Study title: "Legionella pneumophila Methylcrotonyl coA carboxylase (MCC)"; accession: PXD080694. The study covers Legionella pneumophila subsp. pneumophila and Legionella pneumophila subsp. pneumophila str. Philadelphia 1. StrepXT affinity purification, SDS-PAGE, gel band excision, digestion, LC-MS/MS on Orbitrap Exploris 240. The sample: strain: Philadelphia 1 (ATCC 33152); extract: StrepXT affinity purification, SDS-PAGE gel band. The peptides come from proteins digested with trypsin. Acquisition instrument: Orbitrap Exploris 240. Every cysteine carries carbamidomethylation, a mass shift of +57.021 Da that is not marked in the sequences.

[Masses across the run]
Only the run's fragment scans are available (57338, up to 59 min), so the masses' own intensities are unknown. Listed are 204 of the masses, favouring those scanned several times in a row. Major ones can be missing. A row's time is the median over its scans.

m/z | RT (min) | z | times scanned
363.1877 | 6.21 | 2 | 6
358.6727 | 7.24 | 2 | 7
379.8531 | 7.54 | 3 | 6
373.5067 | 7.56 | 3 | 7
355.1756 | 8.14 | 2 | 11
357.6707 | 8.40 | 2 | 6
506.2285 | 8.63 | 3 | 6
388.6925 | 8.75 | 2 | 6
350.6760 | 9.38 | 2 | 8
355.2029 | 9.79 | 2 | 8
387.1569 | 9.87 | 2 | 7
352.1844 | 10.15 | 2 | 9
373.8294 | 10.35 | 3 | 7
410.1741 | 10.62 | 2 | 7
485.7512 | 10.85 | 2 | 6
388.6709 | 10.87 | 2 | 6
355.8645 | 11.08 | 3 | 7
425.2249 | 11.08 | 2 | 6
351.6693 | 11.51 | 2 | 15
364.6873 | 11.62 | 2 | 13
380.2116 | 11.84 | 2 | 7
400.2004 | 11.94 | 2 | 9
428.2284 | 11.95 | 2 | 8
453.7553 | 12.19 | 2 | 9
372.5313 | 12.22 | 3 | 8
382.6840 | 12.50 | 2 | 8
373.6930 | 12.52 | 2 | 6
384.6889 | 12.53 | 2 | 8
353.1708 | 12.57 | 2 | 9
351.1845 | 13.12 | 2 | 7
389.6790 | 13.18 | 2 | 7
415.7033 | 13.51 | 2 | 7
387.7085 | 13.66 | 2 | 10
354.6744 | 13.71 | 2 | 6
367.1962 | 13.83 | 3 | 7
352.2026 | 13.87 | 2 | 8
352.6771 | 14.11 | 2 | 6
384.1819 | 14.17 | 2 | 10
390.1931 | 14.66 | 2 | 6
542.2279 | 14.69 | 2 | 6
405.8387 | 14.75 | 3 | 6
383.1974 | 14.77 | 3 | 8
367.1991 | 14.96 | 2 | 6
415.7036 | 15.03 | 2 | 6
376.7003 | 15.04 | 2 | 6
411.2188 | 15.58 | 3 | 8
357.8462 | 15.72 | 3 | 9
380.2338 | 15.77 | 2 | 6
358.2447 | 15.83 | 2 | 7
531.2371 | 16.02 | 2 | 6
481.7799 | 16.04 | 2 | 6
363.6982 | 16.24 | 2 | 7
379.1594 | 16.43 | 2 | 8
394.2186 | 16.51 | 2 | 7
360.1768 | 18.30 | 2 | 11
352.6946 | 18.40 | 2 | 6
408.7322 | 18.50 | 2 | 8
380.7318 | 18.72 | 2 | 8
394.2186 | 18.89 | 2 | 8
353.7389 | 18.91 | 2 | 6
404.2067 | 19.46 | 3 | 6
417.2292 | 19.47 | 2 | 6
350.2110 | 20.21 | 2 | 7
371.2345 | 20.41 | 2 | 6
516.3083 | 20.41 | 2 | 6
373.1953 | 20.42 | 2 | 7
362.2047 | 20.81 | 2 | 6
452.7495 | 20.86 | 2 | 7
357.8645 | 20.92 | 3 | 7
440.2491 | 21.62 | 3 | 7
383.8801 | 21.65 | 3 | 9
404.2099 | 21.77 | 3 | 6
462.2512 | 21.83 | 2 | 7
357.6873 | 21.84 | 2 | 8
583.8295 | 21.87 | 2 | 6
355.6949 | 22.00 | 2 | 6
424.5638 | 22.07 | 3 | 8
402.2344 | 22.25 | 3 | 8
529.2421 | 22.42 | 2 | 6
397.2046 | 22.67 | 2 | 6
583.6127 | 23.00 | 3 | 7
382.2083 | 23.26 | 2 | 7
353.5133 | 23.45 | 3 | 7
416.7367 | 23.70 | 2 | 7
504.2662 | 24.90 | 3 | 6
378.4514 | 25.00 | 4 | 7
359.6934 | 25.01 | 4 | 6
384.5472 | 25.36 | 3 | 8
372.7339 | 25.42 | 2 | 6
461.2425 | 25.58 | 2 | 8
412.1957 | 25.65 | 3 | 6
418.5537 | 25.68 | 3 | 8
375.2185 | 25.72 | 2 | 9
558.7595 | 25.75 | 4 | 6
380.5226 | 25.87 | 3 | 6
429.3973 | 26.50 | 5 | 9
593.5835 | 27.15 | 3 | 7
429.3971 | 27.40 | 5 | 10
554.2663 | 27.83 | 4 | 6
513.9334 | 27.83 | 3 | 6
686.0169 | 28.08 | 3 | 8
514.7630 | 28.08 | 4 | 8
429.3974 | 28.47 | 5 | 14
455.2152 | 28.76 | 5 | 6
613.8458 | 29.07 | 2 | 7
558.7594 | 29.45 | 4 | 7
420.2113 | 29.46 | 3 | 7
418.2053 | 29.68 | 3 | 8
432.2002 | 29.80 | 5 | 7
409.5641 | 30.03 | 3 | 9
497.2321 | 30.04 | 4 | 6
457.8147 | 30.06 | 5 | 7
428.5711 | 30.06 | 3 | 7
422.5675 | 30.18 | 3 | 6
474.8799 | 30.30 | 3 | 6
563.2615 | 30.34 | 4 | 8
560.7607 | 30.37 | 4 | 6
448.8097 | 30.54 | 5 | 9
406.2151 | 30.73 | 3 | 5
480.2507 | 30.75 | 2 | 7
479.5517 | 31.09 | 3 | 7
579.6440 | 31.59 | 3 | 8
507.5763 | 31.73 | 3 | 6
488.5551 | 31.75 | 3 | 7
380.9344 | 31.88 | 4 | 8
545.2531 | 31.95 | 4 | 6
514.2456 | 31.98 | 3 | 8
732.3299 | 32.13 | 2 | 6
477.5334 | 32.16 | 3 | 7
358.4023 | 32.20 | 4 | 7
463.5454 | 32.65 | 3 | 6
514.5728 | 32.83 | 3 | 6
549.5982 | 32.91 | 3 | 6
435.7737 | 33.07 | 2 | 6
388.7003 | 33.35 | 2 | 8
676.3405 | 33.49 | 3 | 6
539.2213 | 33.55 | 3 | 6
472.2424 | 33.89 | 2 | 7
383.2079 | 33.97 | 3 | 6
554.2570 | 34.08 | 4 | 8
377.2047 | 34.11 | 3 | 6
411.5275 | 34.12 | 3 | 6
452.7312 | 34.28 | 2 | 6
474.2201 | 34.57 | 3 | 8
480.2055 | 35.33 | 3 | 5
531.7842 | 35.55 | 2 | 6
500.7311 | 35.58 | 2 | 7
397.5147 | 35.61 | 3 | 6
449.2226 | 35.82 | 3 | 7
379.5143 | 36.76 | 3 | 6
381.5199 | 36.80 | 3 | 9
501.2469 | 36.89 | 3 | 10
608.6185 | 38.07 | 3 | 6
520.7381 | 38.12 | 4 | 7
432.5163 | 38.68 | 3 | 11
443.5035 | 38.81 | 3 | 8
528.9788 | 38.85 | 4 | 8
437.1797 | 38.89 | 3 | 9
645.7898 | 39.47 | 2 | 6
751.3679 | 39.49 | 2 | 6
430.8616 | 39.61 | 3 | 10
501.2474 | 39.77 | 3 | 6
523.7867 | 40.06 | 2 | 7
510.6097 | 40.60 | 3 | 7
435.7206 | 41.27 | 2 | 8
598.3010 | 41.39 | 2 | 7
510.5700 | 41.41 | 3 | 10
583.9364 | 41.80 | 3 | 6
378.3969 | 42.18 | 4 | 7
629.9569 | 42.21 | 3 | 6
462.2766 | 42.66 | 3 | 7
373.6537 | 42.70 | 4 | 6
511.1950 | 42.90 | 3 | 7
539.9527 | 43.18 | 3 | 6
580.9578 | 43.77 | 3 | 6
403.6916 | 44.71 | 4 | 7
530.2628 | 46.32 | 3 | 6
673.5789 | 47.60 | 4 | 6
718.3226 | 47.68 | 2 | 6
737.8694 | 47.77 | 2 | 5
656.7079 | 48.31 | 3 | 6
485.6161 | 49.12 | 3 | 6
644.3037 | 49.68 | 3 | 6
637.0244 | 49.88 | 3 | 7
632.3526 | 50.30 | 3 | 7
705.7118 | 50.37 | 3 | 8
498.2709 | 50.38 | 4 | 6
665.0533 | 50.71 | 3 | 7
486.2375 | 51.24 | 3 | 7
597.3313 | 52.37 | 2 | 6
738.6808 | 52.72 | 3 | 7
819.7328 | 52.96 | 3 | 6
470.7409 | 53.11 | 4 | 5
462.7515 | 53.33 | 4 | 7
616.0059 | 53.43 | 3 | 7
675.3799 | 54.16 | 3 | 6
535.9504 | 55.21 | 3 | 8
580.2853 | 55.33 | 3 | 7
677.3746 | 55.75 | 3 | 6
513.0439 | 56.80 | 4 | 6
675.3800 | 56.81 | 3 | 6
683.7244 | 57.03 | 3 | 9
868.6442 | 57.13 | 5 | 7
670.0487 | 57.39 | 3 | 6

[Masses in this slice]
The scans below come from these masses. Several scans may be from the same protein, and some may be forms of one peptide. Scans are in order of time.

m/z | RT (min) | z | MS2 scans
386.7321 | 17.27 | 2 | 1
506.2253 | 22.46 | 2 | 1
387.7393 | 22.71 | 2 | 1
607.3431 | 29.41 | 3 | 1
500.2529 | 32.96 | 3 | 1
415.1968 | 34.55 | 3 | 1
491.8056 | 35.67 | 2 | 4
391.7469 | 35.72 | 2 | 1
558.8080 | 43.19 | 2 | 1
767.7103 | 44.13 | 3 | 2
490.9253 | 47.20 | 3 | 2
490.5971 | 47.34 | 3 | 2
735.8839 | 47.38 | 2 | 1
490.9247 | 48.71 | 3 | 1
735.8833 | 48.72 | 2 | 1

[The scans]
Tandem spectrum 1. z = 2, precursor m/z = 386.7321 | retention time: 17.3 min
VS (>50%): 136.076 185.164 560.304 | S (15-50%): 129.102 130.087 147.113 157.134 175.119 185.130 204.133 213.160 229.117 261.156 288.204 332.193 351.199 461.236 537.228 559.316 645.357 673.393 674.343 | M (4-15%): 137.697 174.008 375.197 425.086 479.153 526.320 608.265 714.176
Candidate: VIQLDGK
P(correct): 0.95
Other possibilities: nothing close
Annotated peaks:
y1 147.113
y2 204.133
y5 560.304
y6 673.393
b2 213.160
y1-H2O 129.102
y1-NH3 130.087
a2 185.164

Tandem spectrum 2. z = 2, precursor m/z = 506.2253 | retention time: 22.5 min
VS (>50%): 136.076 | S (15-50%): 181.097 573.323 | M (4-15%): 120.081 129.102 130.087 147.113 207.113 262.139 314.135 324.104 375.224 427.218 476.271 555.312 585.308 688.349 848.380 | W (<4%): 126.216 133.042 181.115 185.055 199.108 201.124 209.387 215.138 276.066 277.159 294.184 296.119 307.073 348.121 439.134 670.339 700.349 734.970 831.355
Candidate: YCPSIEDK
P(correct): 0.75
Other possibilities: nothing close
Annotated peaks:
y1 147.113
y2 262.139
y6 688.349
y7 848.380
b2 324.104
y1-H2O 129.102
y1-NH3 130.087
y6-H2O 670.339
y7-NH3 831.355
int SI 201.124
int PSIE 427.218
imm C(cam) 133.042
imm Y 136.076

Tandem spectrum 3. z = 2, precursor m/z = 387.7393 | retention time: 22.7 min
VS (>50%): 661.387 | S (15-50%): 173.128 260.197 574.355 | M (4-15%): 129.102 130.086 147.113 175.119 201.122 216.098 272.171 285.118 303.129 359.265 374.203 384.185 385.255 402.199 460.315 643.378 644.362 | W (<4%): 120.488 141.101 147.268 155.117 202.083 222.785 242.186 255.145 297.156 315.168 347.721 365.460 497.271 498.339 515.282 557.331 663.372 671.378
Candidate: LSKGELK
P(correct): 0.90
Other possibilities: nothing close
Annotated peaks:
y1 147.113
y2 260.197
y5 574.355
y6 661.387
b2 201.122
b5 515.282
y1-H2O 129.102
y1-NH3 130.086
y2-H2O 242.186
y5-NH3 557.331
y6-H2O 643.378
y6-NH3 644.362
b5-H2O 497.271
a2 173.128
int KGE-H2O 297.156
int KGE 315.168
int SKGE 402.199

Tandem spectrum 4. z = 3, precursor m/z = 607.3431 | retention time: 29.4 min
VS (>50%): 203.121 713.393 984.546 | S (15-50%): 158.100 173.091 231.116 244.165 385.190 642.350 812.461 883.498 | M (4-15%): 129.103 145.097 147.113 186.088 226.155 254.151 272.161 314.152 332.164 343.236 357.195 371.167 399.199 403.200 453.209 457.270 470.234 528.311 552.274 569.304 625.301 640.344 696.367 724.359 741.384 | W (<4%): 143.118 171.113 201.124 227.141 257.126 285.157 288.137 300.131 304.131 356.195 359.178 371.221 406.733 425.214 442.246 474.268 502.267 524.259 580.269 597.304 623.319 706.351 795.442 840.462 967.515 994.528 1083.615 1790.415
Candidate: no reliable match
A peptide near this m/z would explain some peaks: MVTAVANANVPK/2 at m/z 607.83, with y1 147.113, b2 231.116, y2 244.165, b3 332.164, y3 343.236, b4 403.200, b5 502.267, y5 528.311, y7 713.393, y8 812.461, y9 883.498, y10 984.546, y11 1083.615

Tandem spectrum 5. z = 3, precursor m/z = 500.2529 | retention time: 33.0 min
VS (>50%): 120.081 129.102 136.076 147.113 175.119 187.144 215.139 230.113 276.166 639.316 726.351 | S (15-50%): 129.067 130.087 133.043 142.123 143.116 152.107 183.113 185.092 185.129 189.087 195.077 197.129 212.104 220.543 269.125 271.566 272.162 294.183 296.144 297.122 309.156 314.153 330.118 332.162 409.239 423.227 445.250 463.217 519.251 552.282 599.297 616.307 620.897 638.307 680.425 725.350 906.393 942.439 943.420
Candidate: no peptide assigned

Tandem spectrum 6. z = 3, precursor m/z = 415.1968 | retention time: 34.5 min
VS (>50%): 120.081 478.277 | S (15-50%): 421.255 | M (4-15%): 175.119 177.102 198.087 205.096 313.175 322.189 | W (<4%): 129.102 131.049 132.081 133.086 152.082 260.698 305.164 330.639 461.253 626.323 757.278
Candidate: VM[Oxidation]QEDFGVFR
P(correct): 0.99
Other possibilities: nothing close
Annotated peaks:
y1 175.119
y2 322.189
y3 421.255
y4 478.277
y5²⁺ 313.175
y2-NH3 305.164
y4-NH3 461.253
int FG-CO 177.102
int FG 205.096
imm F 120.081

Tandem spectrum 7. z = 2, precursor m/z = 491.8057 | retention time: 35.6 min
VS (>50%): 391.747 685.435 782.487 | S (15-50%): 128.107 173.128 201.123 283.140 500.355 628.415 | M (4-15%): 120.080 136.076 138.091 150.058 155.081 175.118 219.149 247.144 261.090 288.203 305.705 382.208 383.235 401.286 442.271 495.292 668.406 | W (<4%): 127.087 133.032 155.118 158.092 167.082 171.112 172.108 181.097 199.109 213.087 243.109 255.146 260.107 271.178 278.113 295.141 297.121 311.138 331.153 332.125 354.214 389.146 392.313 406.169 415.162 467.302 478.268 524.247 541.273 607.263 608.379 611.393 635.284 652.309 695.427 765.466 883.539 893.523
Candidate: VTPGQVLIR
P(correct): 0.99
Other possibilities: nothing close
Annotated peaks:
y1 175.118
y2 288.203
y3 401.286
y4 500.355
y5 628.415
y6 685.435
y7 782.487
y7²⁺ 391.747
y8 883.539
y8²⁺ 442.271
b2 201.123
y1-NH3 158.092
y2-NH3 271.178
y6-NH3 668.406
y7-NH3 765.466
y7-NH3²⁺ 383.235
a2 173.128
int PG-CO 127.087
int PG 155.081
int TP-CO 171.112
int TP-H2O 181.097
int TP 199.109
int PGQ 283.140
int PGQV 382.208
int PGQVL 495.292
int PGQVLI 608.379

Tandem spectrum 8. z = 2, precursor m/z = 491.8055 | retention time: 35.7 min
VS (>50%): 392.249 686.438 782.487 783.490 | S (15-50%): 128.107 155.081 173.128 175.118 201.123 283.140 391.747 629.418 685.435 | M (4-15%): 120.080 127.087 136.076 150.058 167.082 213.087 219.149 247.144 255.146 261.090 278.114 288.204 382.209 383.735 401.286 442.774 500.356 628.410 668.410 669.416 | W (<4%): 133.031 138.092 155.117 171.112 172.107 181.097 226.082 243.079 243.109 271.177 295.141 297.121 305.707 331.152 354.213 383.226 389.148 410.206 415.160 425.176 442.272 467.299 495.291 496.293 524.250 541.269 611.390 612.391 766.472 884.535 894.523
The same precursor as scan 7 and at about the same time. Recurring here: scan 7's y2, y3, y4, y5, y6, y7, y7²⁺ and y8²⁺.
Candidate: VTPGQVLIR
P(correct): 0.99
Other possibilities: nothing close
Annotated peaks:
y1 175.118
y2 288.204
y3 401.286
y4 500.356
y5 628.410
y6 685.435
y7 782.487
y7²⁺ 391.747
y8²⁺ 442.272
b2 201.123
y2-NH3 271.177
y5-NH3 611.390
y6-NH3 668.410
a2 173.128
int PGQ 283.140
int PGQV 382.209
int PGQVL 495.291

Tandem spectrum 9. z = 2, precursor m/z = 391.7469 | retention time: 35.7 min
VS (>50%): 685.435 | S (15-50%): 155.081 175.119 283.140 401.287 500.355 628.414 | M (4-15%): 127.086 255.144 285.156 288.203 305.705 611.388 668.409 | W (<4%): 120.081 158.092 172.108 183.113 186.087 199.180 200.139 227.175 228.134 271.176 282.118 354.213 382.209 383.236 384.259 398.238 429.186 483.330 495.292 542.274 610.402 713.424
Relative to scan 8, this peptide measures about 200.12 Da lighter. Shared peaks include that scan's y1, y2, y3, y4, y5 and y6.
Candidate: PGQVLIR
P(correct): 0.99
Other possibilities: nothing close
Annotated peaks:
y1 175.119
y2 288.203
y3 401.287
y4 500.355
y5 628.414
y6 685.435
b2 155.081
b3 283.140
b4 382.209
b5 495.292
y1-NH3 158.092
y2-NH3 271.176
y3-NH3 384.259
y4-NH3 483.330
y5-NH3 611.388
y6-NH3 668.409
a2 127.086
a3 255.144
a4 354.213
p-NH3²⁺ 383.236
int GQ 186.087
int LI-CO 199.180
int QV-CO 200.139
int LI 227.175
int QV 228.134
int GQV 285.156
int GQVL 398.238

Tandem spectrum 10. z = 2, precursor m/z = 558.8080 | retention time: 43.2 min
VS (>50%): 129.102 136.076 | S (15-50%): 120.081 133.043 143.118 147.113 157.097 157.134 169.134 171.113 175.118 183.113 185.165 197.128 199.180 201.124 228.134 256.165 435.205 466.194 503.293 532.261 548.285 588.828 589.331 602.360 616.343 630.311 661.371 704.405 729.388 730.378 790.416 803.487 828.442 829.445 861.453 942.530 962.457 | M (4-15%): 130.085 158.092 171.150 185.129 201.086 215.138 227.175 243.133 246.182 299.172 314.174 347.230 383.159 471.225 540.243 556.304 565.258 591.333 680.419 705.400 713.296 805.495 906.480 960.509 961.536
Candidate: GVVAEILCQK
P(correct): 0.99
Other possibilities: nothing close
Annotated peaks:
y1 147.113
y3 435.205
y4 548.285
y5 661.371
y6 790.416
y7 861.453
y8 960.509
b2 157.097
b3 256.165
y1-NH3 130.085
a2 129.102
imm C(cam) 133.043

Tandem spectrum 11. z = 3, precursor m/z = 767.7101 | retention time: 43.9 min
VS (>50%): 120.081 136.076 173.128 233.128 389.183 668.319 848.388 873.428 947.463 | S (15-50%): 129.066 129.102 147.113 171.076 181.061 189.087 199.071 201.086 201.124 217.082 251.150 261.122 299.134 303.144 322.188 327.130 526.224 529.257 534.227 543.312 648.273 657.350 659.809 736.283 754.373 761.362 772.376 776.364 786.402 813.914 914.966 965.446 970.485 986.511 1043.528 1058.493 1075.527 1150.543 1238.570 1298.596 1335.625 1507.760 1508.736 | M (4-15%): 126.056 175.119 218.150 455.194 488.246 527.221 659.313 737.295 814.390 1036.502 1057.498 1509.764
Candidate: ESGAQAIHPGYGFLSENPDLAK
P(correct): 0.40
Other possibilities: nothing close
Annotated peaks:
y1 147.113
y2 218.150
y5 543.312
y6 657.350
y7 786.402
y8 873.428
y9 986.511
y14 1507.760
y14²⁺ 754.373
y17²⁺ 914.966
b2 217.082
y1-H2O 129.102
y2-NH3 201.124
y15-H2O²⁺ 813.914
y15-NH3²⁺ 814.390
y18-NH3²⁺ 970.485
b2-H2O 199.071
b4-H2O 327.130
b5-H2O 455.194
b6-H2O 526.224
b8-H2O 776.364
b8-NH3²⁺ 389.183
b12-H2O 1150.543
b13-NH3 1298.596
a2 189.087
int GA 129.066
int IH 251.150
int AIH 322.188
imm F 120.081
imm Y 136.076

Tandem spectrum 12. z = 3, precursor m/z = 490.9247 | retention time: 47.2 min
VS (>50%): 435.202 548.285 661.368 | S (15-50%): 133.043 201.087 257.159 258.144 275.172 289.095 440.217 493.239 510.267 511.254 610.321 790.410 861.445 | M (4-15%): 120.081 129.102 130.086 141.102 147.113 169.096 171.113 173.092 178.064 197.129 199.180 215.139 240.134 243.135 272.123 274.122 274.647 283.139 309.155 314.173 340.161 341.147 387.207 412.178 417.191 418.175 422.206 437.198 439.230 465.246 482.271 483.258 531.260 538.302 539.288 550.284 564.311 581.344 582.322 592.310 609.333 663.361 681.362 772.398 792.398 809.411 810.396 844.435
Relative to scan 10, the neutral mass is about 354.15 Da heavier. Shared peaks include scan 10's y1, y3, y4, y5, y6 and y7. Shifted by that mass: that scan's b2 to 511.254 (b6 here), b3 to 610.321 (b7 here).
Candidate: APAN[Deamidated]GVVAEILCQK
P(correct): 0.95
Other possibilities: nothing close
Annotated peaks:
y1 147.113
y2 275.172
y3 435.202
y4 548.285
y4²⁺ 274.647
y5 661.368
y6 790.410
y7 861.445
b2 169.096
b3 240.134
b5 412.178
b6 511.254
b7 610.321
b8 681.362
b9 810.396
y1-H2O 129.102
y1-NH3 130.086
y2-H2O 257.159
y2-NH3 258.144
y3-H2O 417.191
y3-NH3 418.175
y4-NH3 531.260
y6-H2O 772.398
y7-NH3 844.435
y10-NH3²⁺ 550.284
b6-H2O 493.239
b7-H2O 592.310
b9-H2O 792.398
a2 141.102
a6 483.258
a7 582.322
int VA 171.113
int AE-CO 173.092
int AE 201.087
int EI-CO 215.139
int EI 243.135
int N[Deamidated]GV 272.123
int LC 274.122
int CQ 289.095
int AEI 314.173
int PAN[Deamidated]G 341.147
int ILC 387.207
imm C(cam) 133.043

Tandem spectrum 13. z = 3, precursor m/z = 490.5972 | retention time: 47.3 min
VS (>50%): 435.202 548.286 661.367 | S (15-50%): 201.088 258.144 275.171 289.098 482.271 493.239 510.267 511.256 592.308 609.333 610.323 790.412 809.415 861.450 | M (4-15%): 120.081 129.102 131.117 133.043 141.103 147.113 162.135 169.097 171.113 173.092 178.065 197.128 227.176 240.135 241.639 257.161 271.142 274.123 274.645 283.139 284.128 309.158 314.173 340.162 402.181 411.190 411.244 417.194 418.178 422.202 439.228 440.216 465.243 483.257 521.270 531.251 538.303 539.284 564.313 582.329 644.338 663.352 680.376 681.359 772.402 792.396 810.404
Compared with scan 12, this peptide measures about 0.98 Da lighter. Shared peaks include that scan's y1, y2, y3, y4, y4²⁺, y5, y6 and y7. Moved by the same mass: scan 12's b6 to 510.267, b7 to 609.333, b8 to 680.376, b9 to 809.415.
Candidate: APANGVVAEILCQK
P(correct): 0.99
Other possibilities: nothing close
Annotated peaks:
y1 147.113
y2 275.171
y3 435.202
y4 548.286
y4²⁺ 274.645
y5 661.367
y6 790.412
y7 861.450
b2 169.097
b3 240.135
b6 510.267
b7 609.333
b8 680.376
b9 809.415
y1-H2O 129.102
y2-H2O 257.161
y2-NH3 258.144
y3-H2O 417.194
y3-NH3 418.178
y5-NH3 644.338
y6-H2O 772.402
b6-NH3 493.239
b7-NH3 592.308
b8-NH3 663.352
b9-NH3 792.396
a2 141.103
a6 482.271
int VA 171.113
int AE-CO 173.092
int AE 201.088
int IL 227.176
int NGV 271.142
int LC 274.123
int PAN 283.139
int CQ 289.098
int AEI 314.173
int PANG 340.162
int LCQ 402.181
int PANGV 439.228
imm C(cam) 133.043

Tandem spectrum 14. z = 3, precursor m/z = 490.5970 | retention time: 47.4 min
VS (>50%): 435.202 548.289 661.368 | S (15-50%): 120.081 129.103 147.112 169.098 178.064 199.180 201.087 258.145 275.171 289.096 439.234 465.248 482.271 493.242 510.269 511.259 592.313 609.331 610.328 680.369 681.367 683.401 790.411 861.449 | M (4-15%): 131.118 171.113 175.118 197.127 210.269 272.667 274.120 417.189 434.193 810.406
Same precursor as scan 13 and at about the same time. Recurring here: that scan's b8, y1, y2, y3, y4, y5, y6 and y7.
Candidate: APANGVVAEILCQK
P(correct): 0.99
Other possibilities: nothing close
Annotated peaks:
y1 147.112
y2 275.171
y3 435.202
y4 548.289
y5 661.368
y6 790.411
y7 861.449
b2 169.098
b6 510.269
b7 609.331
b8 680.369
y1-H2O 129.103
y2-NH3 258.145
y3-H2O 417.189
b6-NH3 493.242
b7-NH3 592.313
a6 482.271
int VA 171.113
int AE 201.087
int LC 274.120
int CQ 289.096

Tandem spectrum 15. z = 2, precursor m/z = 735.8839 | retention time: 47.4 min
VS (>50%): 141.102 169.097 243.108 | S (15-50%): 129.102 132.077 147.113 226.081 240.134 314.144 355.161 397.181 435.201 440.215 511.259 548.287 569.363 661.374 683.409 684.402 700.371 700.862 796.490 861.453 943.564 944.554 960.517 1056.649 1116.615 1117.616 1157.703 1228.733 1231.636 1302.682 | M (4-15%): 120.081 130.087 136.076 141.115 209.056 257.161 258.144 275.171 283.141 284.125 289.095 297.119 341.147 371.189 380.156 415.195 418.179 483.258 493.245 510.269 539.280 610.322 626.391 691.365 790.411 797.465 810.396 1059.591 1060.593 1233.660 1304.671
The same neutral mass as scan 12, in a different charge state and at about the same time. Shared peaks include that scan's b9, y1, y2, y3, y4, y5, y6 and y7.
Candidate: APAN[Deamidated]GVVAEILCQK
P(correct): 0.99
Other possibilities: nothing close
Annotated peaks:
y1 147.113
y2 275.171
y3 435.201
y4 548.287
y5 661.374
y6 790.411
y7 861.453
y8 960.517
y9 1059.591
y10 1116.615
y11 1231.636
y12 1302.682
y13²⁺ 700.371
b2 169.097
b3 240.134
b4 355.161
b6 511.259
b7 610.322
b9 810.396
y1-H2O 129.102
y1-NH3 130.087
y2-H2O 257.161
y2-NH3 258.144
y3-NH3 418.179
y13-H2O²⁺ 691.365
b6-H2O 493.245
a2 141.102
a6 483.258
int PAN[Deamidated] 284.125
int CQ 289.095
int PAN[Deamidated]G 341.147
int PAN[Deamidated]GV 440.215
int PAN[Deamidated]GVV 539.280
y9+i 1060.593
y10+i 1117.616

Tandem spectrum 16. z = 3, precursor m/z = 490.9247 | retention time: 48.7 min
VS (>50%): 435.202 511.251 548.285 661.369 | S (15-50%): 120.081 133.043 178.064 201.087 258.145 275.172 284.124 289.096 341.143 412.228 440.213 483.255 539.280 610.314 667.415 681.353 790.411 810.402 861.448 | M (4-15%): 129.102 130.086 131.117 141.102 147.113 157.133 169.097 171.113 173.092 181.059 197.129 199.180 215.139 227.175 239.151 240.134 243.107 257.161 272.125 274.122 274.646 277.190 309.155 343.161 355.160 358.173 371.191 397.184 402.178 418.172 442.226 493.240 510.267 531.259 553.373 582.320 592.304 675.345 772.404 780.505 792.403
Same precursor as scan 12, but 2 min later. Recurring here: scan 12's y1, y2, y3, y4, y4²⁺, y5, y6 and y7.
Candidate: APAN[Deamidated]GVVAEILCQK
P(correct): 0.98
Other possibilities: nothing close
Annotated peaks:
y1 147.113
y2 275.172
y3 435.202
y4 548.285
y4²⁺ 274.646
y5 661.369
y6 790.411
y7 861.448
b2 169.097
b3 240.134
b4 355.160
b6 511.251
b7 610.314
b8 681.353
b9 810.402
y1-H2O 129.102
y1-NH3 130.086
y2-H2O 257.161
y2-NH3 258.145
y3-NH3 418.172
y4-NH3 531.259
y6-H2O 772.404
b6-H2O 493.240
b7-H2O 592.304
a2 141.102
a6 483.255
a7 582.320
int VA 171.113
int AE-CO 173.092
int IL-CO 199.180
int AE 201.087
int IL 227.175
int N[Deamidated]GV 272.125
int LC 274.122
int PAN[Deamidated] 284.124
int CQ 289.096
int PAN[Deamidated]G 341.143
int AN[Deamidated]GV 343.161
int N[Deamidated]GVV 371.191
int LCQ 402.178
int PAN[Deamidated]GV 440.213
int PAN[Deamidated]GVV 539.280
imm C(cam) 133.043

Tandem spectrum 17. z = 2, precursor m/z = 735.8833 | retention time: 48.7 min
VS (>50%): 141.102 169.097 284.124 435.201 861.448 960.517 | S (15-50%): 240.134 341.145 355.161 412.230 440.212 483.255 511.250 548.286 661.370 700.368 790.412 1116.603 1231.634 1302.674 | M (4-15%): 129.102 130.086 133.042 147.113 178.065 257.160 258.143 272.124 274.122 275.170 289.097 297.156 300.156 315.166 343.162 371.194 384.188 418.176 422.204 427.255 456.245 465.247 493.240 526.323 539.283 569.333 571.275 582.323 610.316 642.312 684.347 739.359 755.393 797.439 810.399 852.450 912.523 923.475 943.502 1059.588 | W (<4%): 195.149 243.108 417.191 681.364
The same neutral mass as scan 12, in a different charge state, but 2 min later. Shared peaks include that scan's b9, y1, y2, y3, y4, y5, y6 and y7.
Candidate: APAN[Deamidated]GVVAEILCQK
P(correct): 0.99
Other possibilities: nothing close
Annotated peaks:
y1 147.113
y2 275.170
y3 435.201
y4 548.286
y5 661.370
y6 790.412
y7 861.448
y8 960.517
y9 1059.588
y10 1116.603
y11 1231.634
y12 1302.674
y13²⁺ 700.368
b2 169.097
b3 240.134
b4 355.161
b6 511.250
b7 610.316
b9 810.399
b10 923.475
y1-H2O 129.102
y1-NH3 130.086
y2-H2O 257.160
y2-NH3 258.143
y3-H2O 417.191
y3-NH3 418.176
b6-H2O 493.240
a2 141.102
a6 483.255
a7 582.323
int N[Deamidated]GV 272.124
int LC 274.122
int PAN[Deamidated] 284.124
int CQ 289.097
int VAE 300.156
int PAN[Deamidated]G 341.145
int AN[Deamidated]GV 343.162
int N[Deamidated]GVV 371.194
int AEIL 427.255
int PAN[Deamidated]GV 440.212
int PAN[Deamidated]GVV 539.283
imm C(cam) 133.042

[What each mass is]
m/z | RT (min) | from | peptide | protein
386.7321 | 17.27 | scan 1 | VIQLDGK | Teichoic acid biosynthesis protein (A0A3A6UFL0)
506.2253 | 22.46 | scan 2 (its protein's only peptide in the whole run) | YCPSIEDK (uncertain) | mnmG, if the peptide is right (rests on one peptide)
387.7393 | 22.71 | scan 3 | LSKGELK | FLG2 of Homo sapiens, a contaminant
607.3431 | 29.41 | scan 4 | no label | -
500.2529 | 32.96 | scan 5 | no label | -
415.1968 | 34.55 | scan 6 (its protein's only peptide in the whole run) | VM[Oxidation]QEDFGVFR | sdhA (rests on one peptide)
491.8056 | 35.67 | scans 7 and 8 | VTPGQVLIR | Oxaloacetate decarboxylase alpha subunit (Q5ZYA6)
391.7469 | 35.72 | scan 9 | PGQVLIR | Oxaloacetate decarboxylase alpha subunit (Q5ZYA6)
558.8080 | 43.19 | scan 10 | GVVAEILCQK | Oxaloacetate decarboxylase alpha subunit (Q5ZYA6)
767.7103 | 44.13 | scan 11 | ESGAQAIHPGYGFLSENPDLAK (only a guess) | -
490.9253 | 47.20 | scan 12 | APAN[Deamidated]GVVAEILCQK | Oxaloacetate decarboxylase alpha subunit (Q5ZYA6)
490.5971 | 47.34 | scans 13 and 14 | APANGVVAEILCQK | Oxaloacetate decarboxylase alpha subunit (Q5ZYA6)
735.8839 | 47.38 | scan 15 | APAN[Deamidated]GVVAEILCQK | Oxaloacetate decarboxylase alpha subunit (Q5ZYA6)
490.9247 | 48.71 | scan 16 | APAN[Deamidated]GVVAEILCQK | Oxaloacetate decarboxylase alpha subunit (Q5ZYA6)
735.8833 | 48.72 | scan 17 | APAN[Deamidated]GVVAEILCQK | Oxaloacetate decarboxylase alpha subunit (Q5ZYA6)

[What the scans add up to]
- Scans 7, 8, 9, 10, 12, 13, 14, 15, 16 and 17: 4 peptides of Oxaloacetate decarboxylase alpha subunit (lpg0466, Q5ZYA6). These scans cover residues 573-586 and 590-598 of its 602 residues.